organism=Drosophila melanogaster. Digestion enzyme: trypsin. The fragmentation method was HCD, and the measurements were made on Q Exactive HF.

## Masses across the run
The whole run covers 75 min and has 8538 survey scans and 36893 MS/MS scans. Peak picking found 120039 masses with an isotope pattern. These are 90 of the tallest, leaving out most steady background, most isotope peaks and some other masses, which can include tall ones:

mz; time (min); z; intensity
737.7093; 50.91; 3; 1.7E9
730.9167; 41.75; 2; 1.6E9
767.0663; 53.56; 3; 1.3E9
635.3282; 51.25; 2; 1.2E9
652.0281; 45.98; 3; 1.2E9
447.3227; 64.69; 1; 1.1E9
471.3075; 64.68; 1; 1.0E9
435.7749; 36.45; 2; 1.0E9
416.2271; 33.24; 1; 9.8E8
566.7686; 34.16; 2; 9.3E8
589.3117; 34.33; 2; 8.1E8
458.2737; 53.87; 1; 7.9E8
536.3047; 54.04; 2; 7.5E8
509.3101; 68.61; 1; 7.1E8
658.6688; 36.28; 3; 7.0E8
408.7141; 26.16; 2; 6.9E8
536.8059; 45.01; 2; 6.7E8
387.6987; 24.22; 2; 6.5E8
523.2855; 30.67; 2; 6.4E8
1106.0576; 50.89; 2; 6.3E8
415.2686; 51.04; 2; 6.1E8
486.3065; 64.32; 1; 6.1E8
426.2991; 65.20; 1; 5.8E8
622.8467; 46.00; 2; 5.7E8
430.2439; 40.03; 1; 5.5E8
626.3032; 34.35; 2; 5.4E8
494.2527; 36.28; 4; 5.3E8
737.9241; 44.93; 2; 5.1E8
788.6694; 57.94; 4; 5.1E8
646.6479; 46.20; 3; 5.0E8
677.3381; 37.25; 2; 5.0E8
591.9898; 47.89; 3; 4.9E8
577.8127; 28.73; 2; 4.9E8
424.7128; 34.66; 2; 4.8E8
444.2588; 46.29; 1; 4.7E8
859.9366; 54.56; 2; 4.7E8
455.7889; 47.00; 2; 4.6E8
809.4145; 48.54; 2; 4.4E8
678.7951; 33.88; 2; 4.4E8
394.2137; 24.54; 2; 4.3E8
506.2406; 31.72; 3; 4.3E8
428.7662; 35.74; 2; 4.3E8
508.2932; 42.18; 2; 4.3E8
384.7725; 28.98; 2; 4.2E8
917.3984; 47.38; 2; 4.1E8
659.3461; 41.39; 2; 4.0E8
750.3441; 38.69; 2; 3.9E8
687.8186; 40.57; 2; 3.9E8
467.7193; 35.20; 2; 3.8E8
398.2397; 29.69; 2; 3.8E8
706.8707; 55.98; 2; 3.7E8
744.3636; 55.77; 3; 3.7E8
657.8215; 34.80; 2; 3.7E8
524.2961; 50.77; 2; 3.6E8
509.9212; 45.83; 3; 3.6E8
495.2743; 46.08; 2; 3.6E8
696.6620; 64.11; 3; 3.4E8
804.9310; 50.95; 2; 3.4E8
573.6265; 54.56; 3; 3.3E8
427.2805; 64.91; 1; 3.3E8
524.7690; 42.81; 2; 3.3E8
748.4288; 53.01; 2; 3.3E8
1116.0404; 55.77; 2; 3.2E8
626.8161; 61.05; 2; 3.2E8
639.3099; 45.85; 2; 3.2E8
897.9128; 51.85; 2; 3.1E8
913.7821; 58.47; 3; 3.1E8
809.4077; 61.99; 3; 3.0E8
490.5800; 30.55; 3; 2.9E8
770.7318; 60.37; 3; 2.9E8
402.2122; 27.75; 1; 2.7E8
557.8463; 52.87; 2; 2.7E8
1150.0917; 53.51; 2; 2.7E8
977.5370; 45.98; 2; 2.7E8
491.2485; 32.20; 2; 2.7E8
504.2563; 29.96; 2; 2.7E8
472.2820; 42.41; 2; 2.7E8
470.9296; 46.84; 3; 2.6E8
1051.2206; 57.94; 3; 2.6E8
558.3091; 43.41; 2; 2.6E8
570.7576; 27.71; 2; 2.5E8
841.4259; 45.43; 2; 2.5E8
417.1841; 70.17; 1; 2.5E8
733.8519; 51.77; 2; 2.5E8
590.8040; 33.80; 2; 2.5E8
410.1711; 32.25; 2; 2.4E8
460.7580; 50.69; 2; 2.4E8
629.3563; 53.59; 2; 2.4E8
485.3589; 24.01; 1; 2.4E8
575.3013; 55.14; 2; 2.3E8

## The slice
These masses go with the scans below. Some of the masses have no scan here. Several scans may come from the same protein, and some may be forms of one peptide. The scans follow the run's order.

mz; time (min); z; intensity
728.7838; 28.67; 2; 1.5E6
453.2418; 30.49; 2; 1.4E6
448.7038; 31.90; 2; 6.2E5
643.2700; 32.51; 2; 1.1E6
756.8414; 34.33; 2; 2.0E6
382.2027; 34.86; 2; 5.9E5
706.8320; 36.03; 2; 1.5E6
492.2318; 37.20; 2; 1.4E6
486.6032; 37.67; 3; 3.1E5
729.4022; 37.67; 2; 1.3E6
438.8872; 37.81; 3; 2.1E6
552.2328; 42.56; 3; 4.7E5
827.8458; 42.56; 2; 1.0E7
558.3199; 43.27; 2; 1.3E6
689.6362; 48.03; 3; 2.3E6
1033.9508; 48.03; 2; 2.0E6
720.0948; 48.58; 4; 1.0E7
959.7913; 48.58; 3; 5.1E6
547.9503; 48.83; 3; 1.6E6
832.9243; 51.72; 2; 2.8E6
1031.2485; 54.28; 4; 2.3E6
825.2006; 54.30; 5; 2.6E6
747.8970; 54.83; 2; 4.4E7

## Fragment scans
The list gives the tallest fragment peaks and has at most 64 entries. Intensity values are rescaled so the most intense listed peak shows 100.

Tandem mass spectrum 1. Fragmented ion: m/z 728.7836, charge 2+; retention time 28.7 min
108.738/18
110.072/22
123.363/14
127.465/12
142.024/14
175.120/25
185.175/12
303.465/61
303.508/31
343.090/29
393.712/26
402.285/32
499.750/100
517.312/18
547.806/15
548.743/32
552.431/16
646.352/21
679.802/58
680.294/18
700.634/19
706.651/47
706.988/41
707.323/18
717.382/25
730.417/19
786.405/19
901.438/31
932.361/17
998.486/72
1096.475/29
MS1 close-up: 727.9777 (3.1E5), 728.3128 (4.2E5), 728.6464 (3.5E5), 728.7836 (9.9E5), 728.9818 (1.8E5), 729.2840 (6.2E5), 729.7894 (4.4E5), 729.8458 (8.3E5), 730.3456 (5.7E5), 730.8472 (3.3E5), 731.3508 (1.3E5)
Peptide: no peptide assigned

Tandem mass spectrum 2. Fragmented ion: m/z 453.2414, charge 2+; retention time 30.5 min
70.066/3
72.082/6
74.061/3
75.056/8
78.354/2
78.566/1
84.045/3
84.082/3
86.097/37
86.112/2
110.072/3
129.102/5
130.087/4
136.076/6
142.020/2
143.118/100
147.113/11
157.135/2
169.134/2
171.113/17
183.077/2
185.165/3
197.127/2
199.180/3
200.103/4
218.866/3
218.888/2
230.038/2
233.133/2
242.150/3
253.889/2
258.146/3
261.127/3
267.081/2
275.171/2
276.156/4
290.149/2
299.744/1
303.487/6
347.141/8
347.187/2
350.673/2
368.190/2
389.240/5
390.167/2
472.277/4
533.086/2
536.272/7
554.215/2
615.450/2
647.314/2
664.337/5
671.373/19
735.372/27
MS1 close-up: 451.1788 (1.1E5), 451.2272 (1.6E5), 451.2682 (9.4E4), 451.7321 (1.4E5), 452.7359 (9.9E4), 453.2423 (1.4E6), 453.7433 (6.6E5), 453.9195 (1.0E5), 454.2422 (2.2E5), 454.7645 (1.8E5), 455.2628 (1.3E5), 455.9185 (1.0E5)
Peptide: GIAQM(ox)IEK
Chance of being right: 99%
Could also be: nothing close
From: Casein kinase II subunit beta (CkIIbeta, P08182)
Annotation: y1 +K (147.113) | y2 +E (276.156) | y3 +I (389.240) | y4 +M(ox) (536.272) | y5 +Q (664.337) | y6 +A (735.372) | y6^2 (368.190) | b2 +GI (171.113) | b3 +A (242.150) | y1-H2O (129.102) | y1-NH3 (130.087) | y2-H2O (258.146) | y4-CH4SO (472.277) | y5-NH3 (647.314) | y6-CH4SO (671.373) | a2 (143.118) | internal AQ (200.103) | internal M(ox)I-CO (233.133) | internal M(ox)I (261.127) | internal AQM(ox) (347.141) | internal M(ox)IE (390.167) | imm E-H2O (84.045) | imm K-NH3 (84.082) | imm L/I (86.097)

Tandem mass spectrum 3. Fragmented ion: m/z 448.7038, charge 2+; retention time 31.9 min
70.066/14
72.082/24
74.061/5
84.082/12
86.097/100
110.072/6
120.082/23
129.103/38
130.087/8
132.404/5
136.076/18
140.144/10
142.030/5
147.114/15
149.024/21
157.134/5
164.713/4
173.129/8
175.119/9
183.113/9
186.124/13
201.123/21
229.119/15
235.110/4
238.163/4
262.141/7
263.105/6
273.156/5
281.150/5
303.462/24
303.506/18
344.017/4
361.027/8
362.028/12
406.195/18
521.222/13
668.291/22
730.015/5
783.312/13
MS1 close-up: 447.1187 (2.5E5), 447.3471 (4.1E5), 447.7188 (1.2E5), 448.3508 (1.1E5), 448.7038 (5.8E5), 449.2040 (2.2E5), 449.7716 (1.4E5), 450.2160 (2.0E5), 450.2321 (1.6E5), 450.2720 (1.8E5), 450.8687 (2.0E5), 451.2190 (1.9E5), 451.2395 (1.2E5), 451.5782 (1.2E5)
Peptide: IDDAYGDK
Chance of being right: 90%
Could also be: nothing close
From: Glycine cleavage system P protein (Gldc, Q9VH09)
Annotation: y1 +K (147.114) | y2 +D (262.141) | y6 (668.291) | y7 +D (783.312) | b2 +ID (229.119) | y1-H2O (129.103) | y1-NH3 (130.087) | a2 (201.123) | imm K-NH3 (84.082) | imm L/I (86.097) | imm Y (136.076)

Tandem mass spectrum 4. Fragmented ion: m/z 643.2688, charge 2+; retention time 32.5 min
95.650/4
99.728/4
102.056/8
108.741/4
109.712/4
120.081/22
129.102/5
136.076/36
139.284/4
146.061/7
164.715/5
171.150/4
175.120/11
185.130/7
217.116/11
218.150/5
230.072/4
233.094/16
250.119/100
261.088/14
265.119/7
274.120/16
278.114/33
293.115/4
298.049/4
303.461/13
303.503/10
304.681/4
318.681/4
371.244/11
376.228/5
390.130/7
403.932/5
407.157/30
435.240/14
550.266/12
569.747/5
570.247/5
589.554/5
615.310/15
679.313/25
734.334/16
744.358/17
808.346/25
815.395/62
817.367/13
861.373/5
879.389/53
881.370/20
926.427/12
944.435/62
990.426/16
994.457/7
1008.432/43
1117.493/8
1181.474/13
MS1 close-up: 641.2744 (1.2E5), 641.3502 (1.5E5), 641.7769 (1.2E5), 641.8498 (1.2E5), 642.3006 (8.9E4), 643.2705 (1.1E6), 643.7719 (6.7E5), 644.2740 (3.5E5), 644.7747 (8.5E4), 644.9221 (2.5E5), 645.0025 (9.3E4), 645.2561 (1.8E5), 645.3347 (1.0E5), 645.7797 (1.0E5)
Peptide: NYEAEEDLM(ox)R
Chance of being right: 90%
Could also be: nothing close
From: Crammer (cer, A1ZBK7)
Annotation: y1 +R (175.120) | y3 +LM(ox) (435.240) | y4 +D (550.266) | y5 +E (679.313) | y6 +E (808.346) | y7 +A (879.389) | y8 +E (1008.432) | b2 +NY (278.114) | b3 +E (407.157) | y3-CH4SO (371.244) | y5-CH4SO (615.310) | y6-CH4SO (744.358) | y7-CH4SO (815.395) | y7-H2O (861.373) | y8-CH4SO (944.435) | y8-H2O (990.426) | b2-NH3 (261.088) | b3-NH3 (390.130) | a2 (250.119) | internal YE-CO (265.119) | internal YE (293.115) | imm E (102.056) | imm Y (136.076)

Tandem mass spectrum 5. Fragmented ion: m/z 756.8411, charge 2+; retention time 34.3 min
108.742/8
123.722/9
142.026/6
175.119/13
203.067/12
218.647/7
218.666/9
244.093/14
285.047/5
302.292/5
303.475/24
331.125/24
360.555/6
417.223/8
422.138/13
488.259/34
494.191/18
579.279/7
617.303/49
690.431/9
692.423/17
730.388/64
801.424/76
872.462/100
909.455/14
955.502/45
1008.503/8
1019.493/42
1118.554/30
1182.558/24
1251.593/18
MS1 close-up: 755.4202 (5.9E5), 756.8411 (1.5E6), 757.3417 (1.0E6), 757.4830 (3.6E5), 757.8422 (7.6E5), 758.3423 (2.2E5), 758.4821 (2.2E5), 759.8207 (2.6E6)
Peptide: not identified

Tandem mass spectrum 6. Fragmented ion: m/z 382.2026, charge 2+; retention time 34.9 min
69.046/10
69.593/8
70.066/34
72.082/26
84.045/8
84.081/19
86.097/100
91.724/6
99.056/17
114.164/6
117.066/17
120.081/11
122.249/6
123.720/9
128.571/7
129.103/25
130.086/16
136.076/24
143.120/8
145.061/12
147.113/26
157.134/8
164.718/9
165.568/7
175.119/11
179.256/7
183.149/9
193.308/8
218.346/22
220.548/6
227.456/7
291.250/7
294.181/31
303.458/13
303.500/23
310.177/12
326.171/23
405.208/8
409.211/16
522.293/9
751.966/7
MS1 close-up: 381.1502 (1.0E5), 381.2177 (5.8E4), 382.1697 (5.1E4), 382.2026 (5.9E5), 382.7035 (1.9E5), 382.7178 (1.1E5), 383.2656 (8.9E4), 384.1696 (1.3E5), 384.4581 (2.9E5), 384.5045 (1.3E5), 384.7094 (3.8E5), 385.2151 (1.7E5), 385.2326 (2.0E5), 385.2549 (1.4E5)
Peptide: GSPIDFK
Chance of being right: 99%
Could also be: nothing close
From: Teneurin-m (Ten-m, O61307)
Annotation: y1 +K (147.113) | y2 +F (294.181) | y3 +D (409.211) | y4 +I (522.293) | y5^2 +P (310.177) | b2 +GS (145.061) | y1-H2O (129.103) | y1-NH3 (130.086) | a2 (117.066) | internal PID (326.171) | imm P (70.066) | imm K-NH3 (84.081) | imm L/I (86.097) | imm F (120.081)

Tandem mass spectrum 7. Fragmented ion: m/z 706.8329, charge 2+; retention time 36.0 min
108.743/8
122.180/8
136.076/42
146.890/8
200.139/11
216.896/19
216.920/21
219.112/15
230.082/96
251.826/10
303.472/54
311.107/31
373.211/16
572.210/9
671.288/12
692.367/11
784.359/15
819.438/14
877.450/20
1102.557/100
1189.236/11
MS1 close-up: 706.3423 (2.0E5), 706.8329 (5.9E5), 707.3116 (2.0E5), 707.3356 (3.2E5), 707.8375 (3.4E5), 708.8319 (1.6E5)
Peptide: YM[+15.9949]PQNAC[+58.0055]VIATK
Chance of being right: 90%
Could also be: nothing close
From: Chromatin assembly factor 1 p55 subunit (Caf1-55, Q24572)
Annotation: y6 (692.367) | y8 +NA (877.450) | y10 +PQ (1102.557) | b2 +YM[+15.9949] (311.107) | internal PQNAC[+58.0055] (572.210) | imm Y (136.076)

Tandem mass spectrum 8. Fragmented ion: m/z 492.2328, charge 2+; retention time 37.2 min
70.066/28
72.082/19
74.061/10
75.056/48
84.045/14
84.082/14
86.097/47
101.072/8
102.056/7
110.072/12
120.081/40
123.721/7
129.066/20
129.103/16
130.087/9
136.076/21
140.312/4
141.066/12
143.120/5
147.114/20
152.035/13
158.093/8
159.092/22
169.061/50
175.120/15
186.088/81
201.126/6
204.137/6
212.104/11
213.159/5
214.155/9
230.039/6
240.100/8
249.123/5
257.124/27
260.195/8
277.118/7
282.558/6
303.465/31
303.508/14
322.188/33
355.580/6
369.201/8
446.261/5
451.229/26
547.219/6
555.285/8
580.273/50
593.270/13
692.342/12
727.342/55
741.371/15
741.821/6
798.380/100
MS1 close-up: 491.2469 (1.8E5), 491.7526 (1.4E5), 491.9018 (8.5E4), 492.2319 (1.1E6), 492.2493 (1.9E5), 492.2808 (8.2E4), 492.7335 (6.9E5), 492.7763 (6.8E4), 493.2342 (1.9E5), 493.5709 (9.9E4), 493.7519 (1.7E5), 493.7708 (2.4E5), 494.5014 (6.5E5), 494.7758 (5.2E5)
Peptide: unassigned

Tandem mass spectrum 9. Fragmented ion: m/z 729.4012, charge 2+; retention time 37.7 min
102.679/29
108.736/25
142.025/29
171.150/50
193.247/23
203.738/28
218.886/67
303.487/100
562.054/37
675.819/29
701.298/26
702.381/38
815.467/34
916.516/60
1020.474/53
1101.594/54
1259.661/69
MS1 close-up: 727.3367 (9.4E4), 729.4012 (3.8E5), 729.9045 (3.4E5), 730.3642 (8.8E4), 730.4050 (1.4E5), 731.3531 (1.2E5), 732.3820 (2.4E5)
Peptide: VVSANATLADQQLK
Chance of being right: 90%
Could also be: nothing close
From: LD38858p (Dmel\CG15445, Q9VRF3)
Annotation: y6 (702.381) | y7 +L (815.467) | y8 +T (916.516) | y10 +NA (1101.594) | y12 +SA (1259.661) | a2 (171.150)

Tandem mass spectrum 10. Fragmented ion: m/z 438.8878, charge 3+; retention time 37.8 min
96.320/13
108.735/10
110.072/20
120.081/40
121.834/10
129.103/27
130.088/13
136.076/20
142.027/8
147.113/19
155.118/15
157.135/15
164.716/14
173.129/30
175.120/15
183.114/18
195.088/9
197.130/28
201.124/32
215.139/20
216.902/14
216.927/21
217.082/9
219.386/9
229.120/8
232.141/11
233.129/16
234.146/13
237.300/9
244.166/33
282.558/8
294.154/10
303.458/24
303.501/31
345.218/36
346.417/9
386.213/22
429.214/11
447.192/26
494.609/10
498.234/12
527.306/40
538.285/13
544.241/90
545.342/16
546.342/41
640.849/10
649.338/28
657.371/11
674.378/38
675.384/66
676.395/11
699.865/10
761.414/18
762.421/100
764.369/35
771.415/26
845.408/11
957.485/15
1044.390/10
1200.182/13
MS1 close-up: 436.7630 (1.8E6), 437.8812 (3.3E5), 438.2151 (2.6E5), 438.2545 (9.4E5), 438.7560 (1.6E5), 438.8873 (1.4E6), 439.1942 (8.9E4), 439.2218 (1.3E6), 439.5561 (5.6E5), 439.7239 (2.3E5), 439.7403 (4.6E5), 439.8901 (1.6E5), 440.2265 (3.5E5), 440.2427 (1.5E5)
Peptide: no reliable match

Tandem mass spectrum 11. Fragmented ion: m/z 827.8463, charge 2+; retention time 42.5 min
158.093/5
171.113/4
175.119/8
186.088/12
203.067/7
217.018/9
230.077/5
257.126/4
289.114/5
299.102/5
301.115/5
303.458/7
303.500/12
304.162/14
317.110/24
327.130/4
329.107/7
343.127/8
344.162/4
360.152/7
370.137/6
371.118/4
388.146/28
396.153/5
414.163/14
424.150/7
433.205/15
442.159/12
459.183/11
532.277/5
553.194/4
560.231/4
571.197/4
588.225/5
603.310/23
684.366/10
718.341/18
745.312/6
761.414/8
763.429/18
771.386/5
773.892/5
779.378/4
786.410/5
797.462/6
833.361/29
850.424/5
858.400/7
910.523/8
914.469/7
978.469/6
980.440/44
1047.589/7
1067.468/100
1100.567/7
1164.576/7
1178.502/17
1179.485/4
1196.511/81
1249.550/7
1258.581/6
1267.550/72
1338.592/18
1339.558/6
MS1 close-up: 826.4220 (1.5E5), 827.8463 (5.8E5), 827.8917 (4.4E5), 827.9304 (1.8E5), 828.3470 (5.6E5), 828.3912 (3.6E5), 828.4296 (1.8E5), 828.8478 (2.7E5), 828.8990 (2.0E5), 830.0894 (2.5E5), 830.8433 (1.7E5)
Peptide: SDNAAESFDDAVEER
Chance of being right: 99%
Could also be: nothing close
From: Chromatin assembly factor 1 p55 subunit (Caf1-55, Q24572)
Annotation: y1 +R (175.119) | y2 +E (304.162) | y3 +E (433.205) | y4 +V (532.277) | y5 +A (603.310) | y6 +D (718.341) | y7 +D (833.361) | y8 +F (980.440) | y9 +S (1067.468) | y10 +E (1196.511) | y11 +A (1267.550) | y12 +A (1338.592) | b2 +SD (203.067) | b3 +N (317.110) | b4 +A (388.146) | b5 +A (459.183) | b6 +E (588.225) | y1-NH3 (158.093) | y10-H2O (1178.502) | y10-NH3 (1179.485) | y11-H2O (1249.550) | b3-H2O (299.102) | b4-H2O (370.137) | b4-NH3 (371.118) | b5-NH3 (442.159) | b6-NH3 (571.197) | a3 (289.114) | a4 (360.152) | a6 (560.231) | internal AV (171.113) | internal NA (186.088) | internal DN (230.077) | internal NAA (257.126) | internal DNA (301.115)

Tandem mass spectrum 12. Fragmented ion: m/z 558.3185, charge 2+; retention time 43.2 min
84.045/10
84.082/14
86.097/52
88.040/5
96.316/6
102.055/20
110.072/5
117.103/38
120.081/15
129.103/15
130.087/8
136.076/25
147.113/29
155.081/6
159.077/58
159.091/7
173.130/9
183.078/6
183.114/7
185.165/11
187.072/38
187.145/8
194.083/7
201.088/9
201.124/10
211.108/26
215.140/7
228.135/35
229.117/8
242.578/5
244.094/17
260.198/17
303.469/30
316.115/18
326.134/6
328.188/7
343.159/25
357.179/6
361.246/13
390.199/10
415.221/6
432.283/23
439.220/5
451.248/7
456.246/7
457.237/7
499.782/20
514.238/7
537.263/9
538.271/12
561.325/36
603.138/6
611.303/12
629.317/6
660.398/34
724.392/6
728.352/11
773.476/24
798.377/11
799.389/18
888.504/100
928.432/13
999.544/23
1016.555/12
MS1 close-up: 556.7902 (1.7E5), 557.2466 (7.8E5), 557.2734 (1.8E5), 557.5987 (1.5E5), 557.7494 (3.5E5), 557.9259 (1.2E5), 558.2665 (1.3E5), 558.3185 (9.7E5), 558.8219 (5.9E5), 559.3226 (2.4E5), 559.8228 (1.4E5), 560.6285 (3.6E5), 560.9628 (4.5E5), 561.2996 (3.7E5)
Peptide: VQDLVEATLK
Chance of being right: 99%
Could also be: nothing close
From: Pyruvate dehydrogenase E1 component subunit beta, mitochondrial (Pdhb, Q7K5K3)
Annotation: y1 +K (147.113) | y2 +L (260.198) | y3 +T (361.246) | y4 +A (432.283) | y5 +E (561.325) | y6 +V (660.398) | y7 +L (773.476) | y8 +D (888.504) | y9 +Q (1016.555) | b2 +VQ (228.135) | b3 +D (343.159) | b4 +L (456.246) | y1-H2O (129.103) | y1-NH3 (130.087) | y9-NH3 (999.544) | y9-H2O^2 (499.782) | b2-NH3 (211.108) | b3-NH3 (326.134) | b4-NH3 (439.220) | internal EA-H2O (183.078) | internal TL-CO (187.145) | internal EA (201.088) | internal DL-CO (201.124) | internal TL (215.140) | internal DL (229.117) | internal QD (244.094) | internal DLV (328.188) | internal QDL (357.179) | internal EATL (415.221) | imm E-H2O (84.045) | imm K-NH3 (84.082) | imm L/I (86.097) | imm D (88.040) | imm E (102.055)

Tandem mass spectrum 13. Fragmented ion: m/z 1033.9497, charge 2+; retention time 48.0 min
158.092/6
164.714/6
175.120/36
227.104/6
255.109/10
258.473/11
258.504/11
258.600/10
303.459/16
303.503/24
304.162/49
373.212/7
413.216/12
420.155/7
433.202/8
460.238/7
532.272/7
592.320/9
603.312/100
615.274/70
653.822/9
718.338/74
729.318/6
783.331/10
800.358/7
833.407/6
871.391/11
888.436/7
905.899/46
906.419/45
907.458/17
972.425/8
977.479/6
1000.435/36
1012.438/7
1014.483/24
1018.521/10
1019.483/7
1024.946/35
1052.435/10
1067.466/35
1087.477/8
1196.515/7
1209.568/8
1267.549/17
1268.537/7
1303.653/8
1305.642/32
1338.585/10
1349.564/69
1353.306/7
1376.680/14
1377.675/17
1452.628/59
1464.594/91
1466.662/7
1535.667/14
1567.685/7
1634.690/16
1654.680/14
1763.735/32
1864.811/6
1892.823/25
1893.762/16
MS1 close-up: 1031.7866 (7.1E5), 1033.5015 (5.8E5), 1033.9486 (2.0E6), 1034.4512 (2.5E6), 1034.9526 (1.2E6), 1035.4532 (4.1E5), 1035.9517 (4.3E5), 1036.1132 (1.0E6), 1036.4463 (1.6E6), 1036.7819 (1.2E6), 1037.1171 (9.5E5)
Relative to scan 11, the neutral mass is about 412.21 Da heavier. The peaks in common include scan 11's y3, y4, y5, y6, y9, y10, y11 and y12. Moved by the same mass: that scan's b2 to 615.274 (b5 here), b3 to 729.318 (b6 here), b4 to 800.358 (b7 here), b5 to 871.391 (b8 here), b6 to 1000.435 (b9 here).
Peptide: (ac)-VDRSDNAAESFDDAVEER
Chance of being right: 99%
Could also be: nothing close
From: Chromatin assembly factor 1 p55 subunit (Caf1-55, Q24572)
Annotation: y1 +R (175.120) | y2 +E (304.162) | y3 +E (433.202) | y4 +V (532.272) | y5 +A (603.312) | y6 +D (718.338) | y9 +SFD (1067.466) | y10 +E (1196.515) | y11 +A (1267.549) | y12 +A (1338.585) | y13 +N (1452.628) | y15 +SD (1654.680) | y16^2 +R (905.899) | b3 +(ac)-VDR (413.216) | b5 +SD (615.274) | b6 +N (729.318) | b7 +A (800.358) | b8 +A (871.391) | b9 +E (1000.435) | b10 +S (1087.477) | b12 +FD (1349.564) | b13 +D (1464.594) | b15 +AV (1634.690) | b16 +E (1763.735) | y1-NH3 (158.092) | b7-NH3 (783.331) | parent-H2O^2 (1024.946)

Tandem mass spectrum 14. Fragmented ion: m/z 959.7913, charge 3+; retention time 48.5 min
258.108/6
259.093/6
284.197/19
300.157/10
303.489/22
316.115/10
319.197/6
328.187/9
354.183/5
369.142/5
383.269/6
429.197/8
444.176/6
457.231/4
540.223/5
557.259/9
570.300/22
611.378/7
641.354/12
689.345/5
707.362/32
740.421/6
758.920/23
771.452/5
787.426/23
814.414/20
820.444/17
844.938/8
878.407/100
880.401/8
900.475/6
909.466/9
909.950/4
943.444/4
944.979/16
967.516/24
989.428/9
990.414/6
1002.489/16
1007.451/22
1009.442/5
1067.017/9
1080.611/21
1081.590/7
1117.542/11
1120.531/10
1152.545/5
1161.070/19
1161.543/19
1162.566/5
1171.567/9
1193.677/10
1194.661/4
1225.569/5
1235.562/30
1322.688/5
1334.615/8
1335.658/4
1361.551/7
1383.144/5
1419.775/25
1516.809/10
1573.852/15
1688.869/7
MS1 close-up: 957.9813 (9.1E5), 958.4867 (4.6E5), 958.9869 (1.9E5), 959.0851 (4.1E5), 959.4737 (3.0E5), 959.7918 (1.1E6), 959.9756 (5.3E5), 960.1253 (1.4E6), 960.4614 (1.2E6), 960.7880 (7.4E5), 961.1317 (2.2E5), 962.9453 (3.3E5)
Peptide: IGEEQSTEDAEDGPPELLFIHGGHTAK
Chance of being right: 99%
Could also be: nothing close
From: Chromatin assembly factor 1 p55 subunit (Caf1-55, Q24572)
Annotation: y3 +TAK (319.197) | y6 +GGH (570.300) | y7 +H (707.362) | y7^2 (354.183) | y8 +I (820.444) | y9 +F (967.516) | y10 +L (1080.611) | y11 +L (1193.677) | y13 +PE (1419.775) | y14 +P (1516.809) | y14^2 (758.920) | y15 +G (1573.852) | y15^2 (787.426) | y16 +D (1688.869) | y16^2 (844.938) | y17^2 +E (909.466) | y18^2 +A (944.979) | y19^2 +D (1002.489) | y20^2 +E (1067.017) | y21^2 +T (1117.542) | y22^2 +S (1161.070) | b3 +IGE (300.157) | b4 +E (429.197) | b5 +Q (557.259) | b13 (1361.551) | y7-H2O (689.345) | y17-H2O^2 (900.475) | y22-NH3^2 (1152.545) | b5-NH3 (540.223) | internal EQ (258.108) | internal EE (259.093) | internal GEE (316.115) | internal GEEQ (444.176)

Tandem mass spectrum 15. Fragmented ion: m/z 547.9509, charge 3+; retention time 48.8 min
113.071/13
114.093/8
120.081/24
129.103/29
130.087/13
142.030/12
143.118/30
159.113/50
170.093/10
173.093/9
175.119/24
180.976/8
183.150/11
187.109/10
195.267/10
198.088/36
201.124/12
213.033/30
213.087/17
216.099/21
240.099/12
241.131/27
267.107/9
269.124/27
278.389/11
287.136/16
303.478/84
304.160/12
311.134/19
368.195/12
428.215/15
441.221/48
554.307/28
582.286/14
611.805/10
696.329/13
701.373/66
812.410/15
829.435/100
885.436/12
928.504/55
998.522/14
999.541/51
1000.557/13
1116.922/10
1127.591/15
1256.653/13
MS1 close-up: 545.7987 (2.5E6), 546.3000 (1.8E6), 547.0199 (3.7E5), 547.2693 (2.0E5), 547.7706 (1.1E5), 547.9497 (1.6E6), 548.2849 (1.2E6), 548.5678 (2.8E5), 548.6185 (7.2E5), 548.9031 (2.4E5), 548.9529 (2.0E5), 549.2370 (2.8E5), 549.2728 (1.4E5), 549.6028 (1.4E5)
Peptide: GGTAVEQAVQFIHER
Chance of being right: 99%
Could also be: nothing close
From: LD38858p (Dmel\CG15445, Q9VRF3)
Annotation: y1 +R (175.119) | y2 +E (304.160) | y3 +H (441.221) | y4 +I (554.307) | y5 +F (701.373) | y6 +Q (829.435) | y7 +V (928.504) | y8 +A (999.541) | y9 +Q (1127.591) | y10 +E (1256.653) | b3 +GGT (216.099) | b4 +A (287.136) | y6-NH3 (812.410) | b3-H2O (198.088) | b4-H2O (269.124) | b5-H2O (368.195) | b8-H2O (696.329) | internal TA (173.093) | internal AVEQ (428.215) | imm F (120.081)

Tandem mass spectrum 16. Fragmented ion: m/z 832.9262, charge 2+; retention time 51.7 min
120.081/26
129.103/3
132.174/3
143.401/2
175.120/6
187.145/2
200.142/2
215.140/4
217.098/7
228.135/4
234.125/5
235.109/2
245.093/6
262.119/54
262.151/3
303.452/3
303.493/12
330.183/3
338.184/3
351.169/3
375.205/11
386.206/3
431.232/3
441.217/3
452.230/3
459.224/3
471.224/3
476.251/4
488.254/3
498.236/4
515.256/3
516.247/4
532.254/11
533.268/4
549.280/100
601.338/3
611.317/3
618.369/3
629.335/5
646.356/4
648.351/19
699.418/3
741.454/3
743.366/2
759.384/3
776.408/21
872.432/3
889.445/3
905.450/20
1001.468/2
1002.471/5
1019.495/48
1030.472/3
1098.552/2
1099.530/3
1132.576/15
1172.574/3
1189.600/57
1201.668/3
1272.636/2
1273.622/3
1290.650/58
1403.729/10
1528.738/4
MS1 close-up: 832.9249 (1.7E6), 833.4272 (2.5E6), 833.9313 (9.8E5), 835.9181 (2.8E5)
Peptide: FNLTGLNEQVPNYR
Chance of being right: 99%
Could also be: nothing close
From: Casein kinase II subunit beta (CkIIbeta, P08182)
Annotation: y1 +R (175.120) | y2 +Y (338.184) | y3 +N (452.230) | y4 +P (549.280) | y5 +V (648.351) | y6 +Q (776.408) | y7 +E (905.450) | y8 +N (1019.495) | y9 +L (1132.576) | y10 +G (1189.600) | y11 +T (1290.650) | y12 +L (1403.729) | y13^2 +N (759.384) | b2 +FN (262.119) | b3 +L (375.205) | b4 +T (476.251) | b5 +G (533.268) | b6 +L (646.356) | b8 +NE (889.445) | y4-NH3 (532.254) | y8-NH3 (1002.471) | y10-NH3 (1172.574) | y11-H2O (1272.636) | y11-NH3 (1273.622) | b2-NH3 (245.093) | b4-NH3 (459.224) | b5-H2O (515.256) | b5-NH3 (516.247) | b6-NH3 (629.335) | b7-NH3 (743.366) | b10-H2O (1098.552) | a2 (234.125) | internal LT-CO (187.145) | internal NL-CO (200.142) | internal LT (215.140) | internal NL (228.135) | internal NLTG (386.206) | internal NEQV (471.224) | imm F (120.081)

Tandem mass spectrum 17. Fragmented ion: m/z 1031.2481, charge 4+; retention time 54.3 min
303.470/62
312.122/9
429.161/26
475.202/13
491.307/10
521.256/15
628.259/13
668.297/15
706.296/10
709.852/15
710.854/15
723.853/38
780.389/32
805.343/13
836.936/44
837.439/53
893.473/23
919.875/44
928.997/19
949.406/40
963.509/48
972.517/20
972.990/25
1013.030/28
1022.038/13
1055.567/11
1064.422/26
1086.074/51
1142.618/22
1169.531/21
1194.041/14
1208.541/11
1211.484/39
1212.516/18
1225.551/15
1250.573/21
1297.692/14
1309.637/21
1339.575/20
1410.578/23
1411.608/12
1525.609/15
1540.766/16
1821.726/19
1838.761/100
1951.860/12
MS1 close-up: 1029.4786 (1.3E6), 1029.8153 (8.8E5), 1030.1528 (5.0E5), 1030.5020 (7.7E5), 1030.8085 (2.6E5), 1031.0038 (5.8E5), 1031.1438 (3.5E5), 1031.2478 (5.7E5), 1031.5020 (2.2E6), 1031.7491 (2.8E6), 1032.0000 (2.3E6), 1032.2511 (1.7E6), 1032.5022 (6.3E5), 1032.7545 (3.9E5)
Peptide: LILGTHTSDEQNHLLIASVQLPSEDAQFDGSHYDNEK
Chance of being right: 99%
Could also be: nothing close
From: Chromatin assembly factor 1 p55 subunit (Caf1-55, Q24572)
Annotation: y5 (668.297) | y6 +H (805.343) | y8 +GS (949.406) | y8^2 (475.202) | y9 +D (1064.422) | y10 +F (1211.484) | y11 +Q (1339.575) | y12 +A (1410.578) | y13 +D (1525.609) | y16 +PSE (1838.761) | y16^2 (919.875) | y17 +L (1951.860) | y22^2 (1225.551) | b12 (1309.637) | b13^2 +H (723.853) | b14^2 +L (780.389) | b15^2 +L (836.936) | b16^2 +I (893.473) | b17^2 +A (928.997) | b18^2 +S (972.517) | b19^2 +V (1022.038) | b20^2 +Q (1086.074) | b21^2 +L (1142.618) | y16-NH3 (1821.726) | b18-H2O^2 (963.509) | b19-H2O^2 (1013.030) | internal PSED (429.161) | internal PSEDAQ (628.259) | b15^2 iso1 (837.439)

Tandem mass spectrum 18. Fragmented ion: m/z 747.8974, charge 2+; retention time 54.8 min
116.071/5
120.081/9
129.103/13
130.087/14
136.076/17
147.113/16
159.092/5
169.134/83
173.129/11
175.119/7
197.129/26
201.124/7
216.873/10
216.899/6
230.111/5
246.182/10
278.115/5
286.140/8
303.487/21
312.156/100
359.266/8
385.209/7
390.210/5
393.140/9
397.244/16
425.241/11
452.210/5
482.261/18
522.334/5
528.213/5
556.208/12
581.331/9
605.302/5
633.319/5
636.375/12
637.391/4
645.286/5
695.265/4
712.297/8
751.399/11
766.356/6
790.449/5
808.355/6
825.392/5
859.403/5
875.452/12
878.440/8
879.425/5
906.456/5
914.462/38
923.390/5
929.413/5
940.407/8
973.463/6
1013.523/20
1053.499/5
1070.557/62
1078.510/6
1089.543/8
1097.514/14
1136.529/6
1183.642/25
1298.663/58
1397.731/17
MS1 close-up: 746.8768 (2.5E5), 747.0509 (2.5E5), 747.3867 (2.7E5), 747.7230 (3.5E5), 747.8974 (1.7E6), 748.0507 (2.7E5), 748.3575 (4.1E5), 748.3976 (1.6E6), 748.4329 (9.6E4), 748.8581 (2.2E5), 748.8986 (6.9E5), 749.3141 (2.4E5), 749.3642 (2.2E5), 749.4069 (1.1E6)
Peptide: none found

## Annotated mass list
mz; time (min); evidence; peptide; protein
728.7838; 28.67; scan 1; unknown; -
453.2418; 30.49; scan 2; GIAQM(ox)IEK; CkIIbeta
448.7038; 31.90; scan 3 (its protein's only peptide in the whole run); IDDAYGDK; Gldc (rests on one peptide)
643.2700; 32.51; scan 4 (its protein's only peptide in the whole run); NYEAEEDLM(ox)R; cer (rests on one peptide)
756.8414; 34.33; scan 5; unknown; -
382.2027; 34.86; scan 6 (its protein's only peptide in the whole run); GSPIDFK; Ten-m (rests on one peptide)
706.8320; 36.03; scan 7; YM[+15.9949]PQNAC[+58.0055]VIATK; Caf1-55
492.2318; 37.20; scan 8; unknown; -
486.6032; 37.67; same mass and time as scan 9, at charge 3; VVSANATLADQQLK; LD38858p (Q9VRF3)
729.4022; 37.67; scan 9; VVSANATLADQQLK; LD38858p (Q9VRF3)
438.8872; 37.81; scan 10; unknown; -
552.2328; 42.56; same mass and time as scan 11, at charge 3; SDNAAESFDDAVEER; Caf1-55
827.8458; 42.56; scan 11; SDNAAESFDDAVEER; Caf1-55
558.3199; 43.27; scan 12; VQDLVEATLK; Pdhb
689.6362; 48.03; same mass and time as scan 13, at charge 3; (ac)-VDRSDNAAESFDDAVEER; Caf1-55
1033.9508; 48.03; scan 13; (ac)-VDRSDNAAESFDDAVEER; Caf1-55
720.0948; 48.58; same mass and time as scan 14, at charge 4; IGEEQSTEDAEDGPPELLFIHGGHTAK; Caf1-55
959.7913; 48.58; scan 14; IGEEQSTEDAEDGPPELLFIHGGHTAK; Caf1-55
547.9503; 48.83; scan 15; GGTAVEQAVQFIHER; LD38858p (Q9VRF3)
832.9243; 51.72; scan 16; FNLTGLNEQVPNYR; CkIIbeta
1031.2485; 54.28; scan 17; LILGTHTSDEQNHLLIASVQLPSEDAQFDGSHYDNEK; Caf1-55
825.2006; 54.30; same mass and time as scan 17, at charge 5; LILGTHTSDEQNHLLIASVQLPSEDAQFDGSHYDNEK; Caf1-55
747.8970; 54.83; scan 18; unknown; -

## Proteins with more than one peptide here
- Scans 2 and 16: 2 peptides of Casein kinase II subunit beta (CkIIbeta, P08182). These scans cover residues 34-47 and 93-100 of its 235 residues.
- Scans 7, 11, 13, 14 and 17: 5 peptides of Chromatin assembly factor 1 p55 subunit (Caf1-55, Q24572). These scans cover residues 2-19, 70-106, 136-147 and 354-380 of its 430 residues.
- Scans 9 and 15: 2 peptides of LD38858p (Dmel\CG15445, Q9VRF3). These scans cover residues 137-150 and 380-394 of its 618 residues.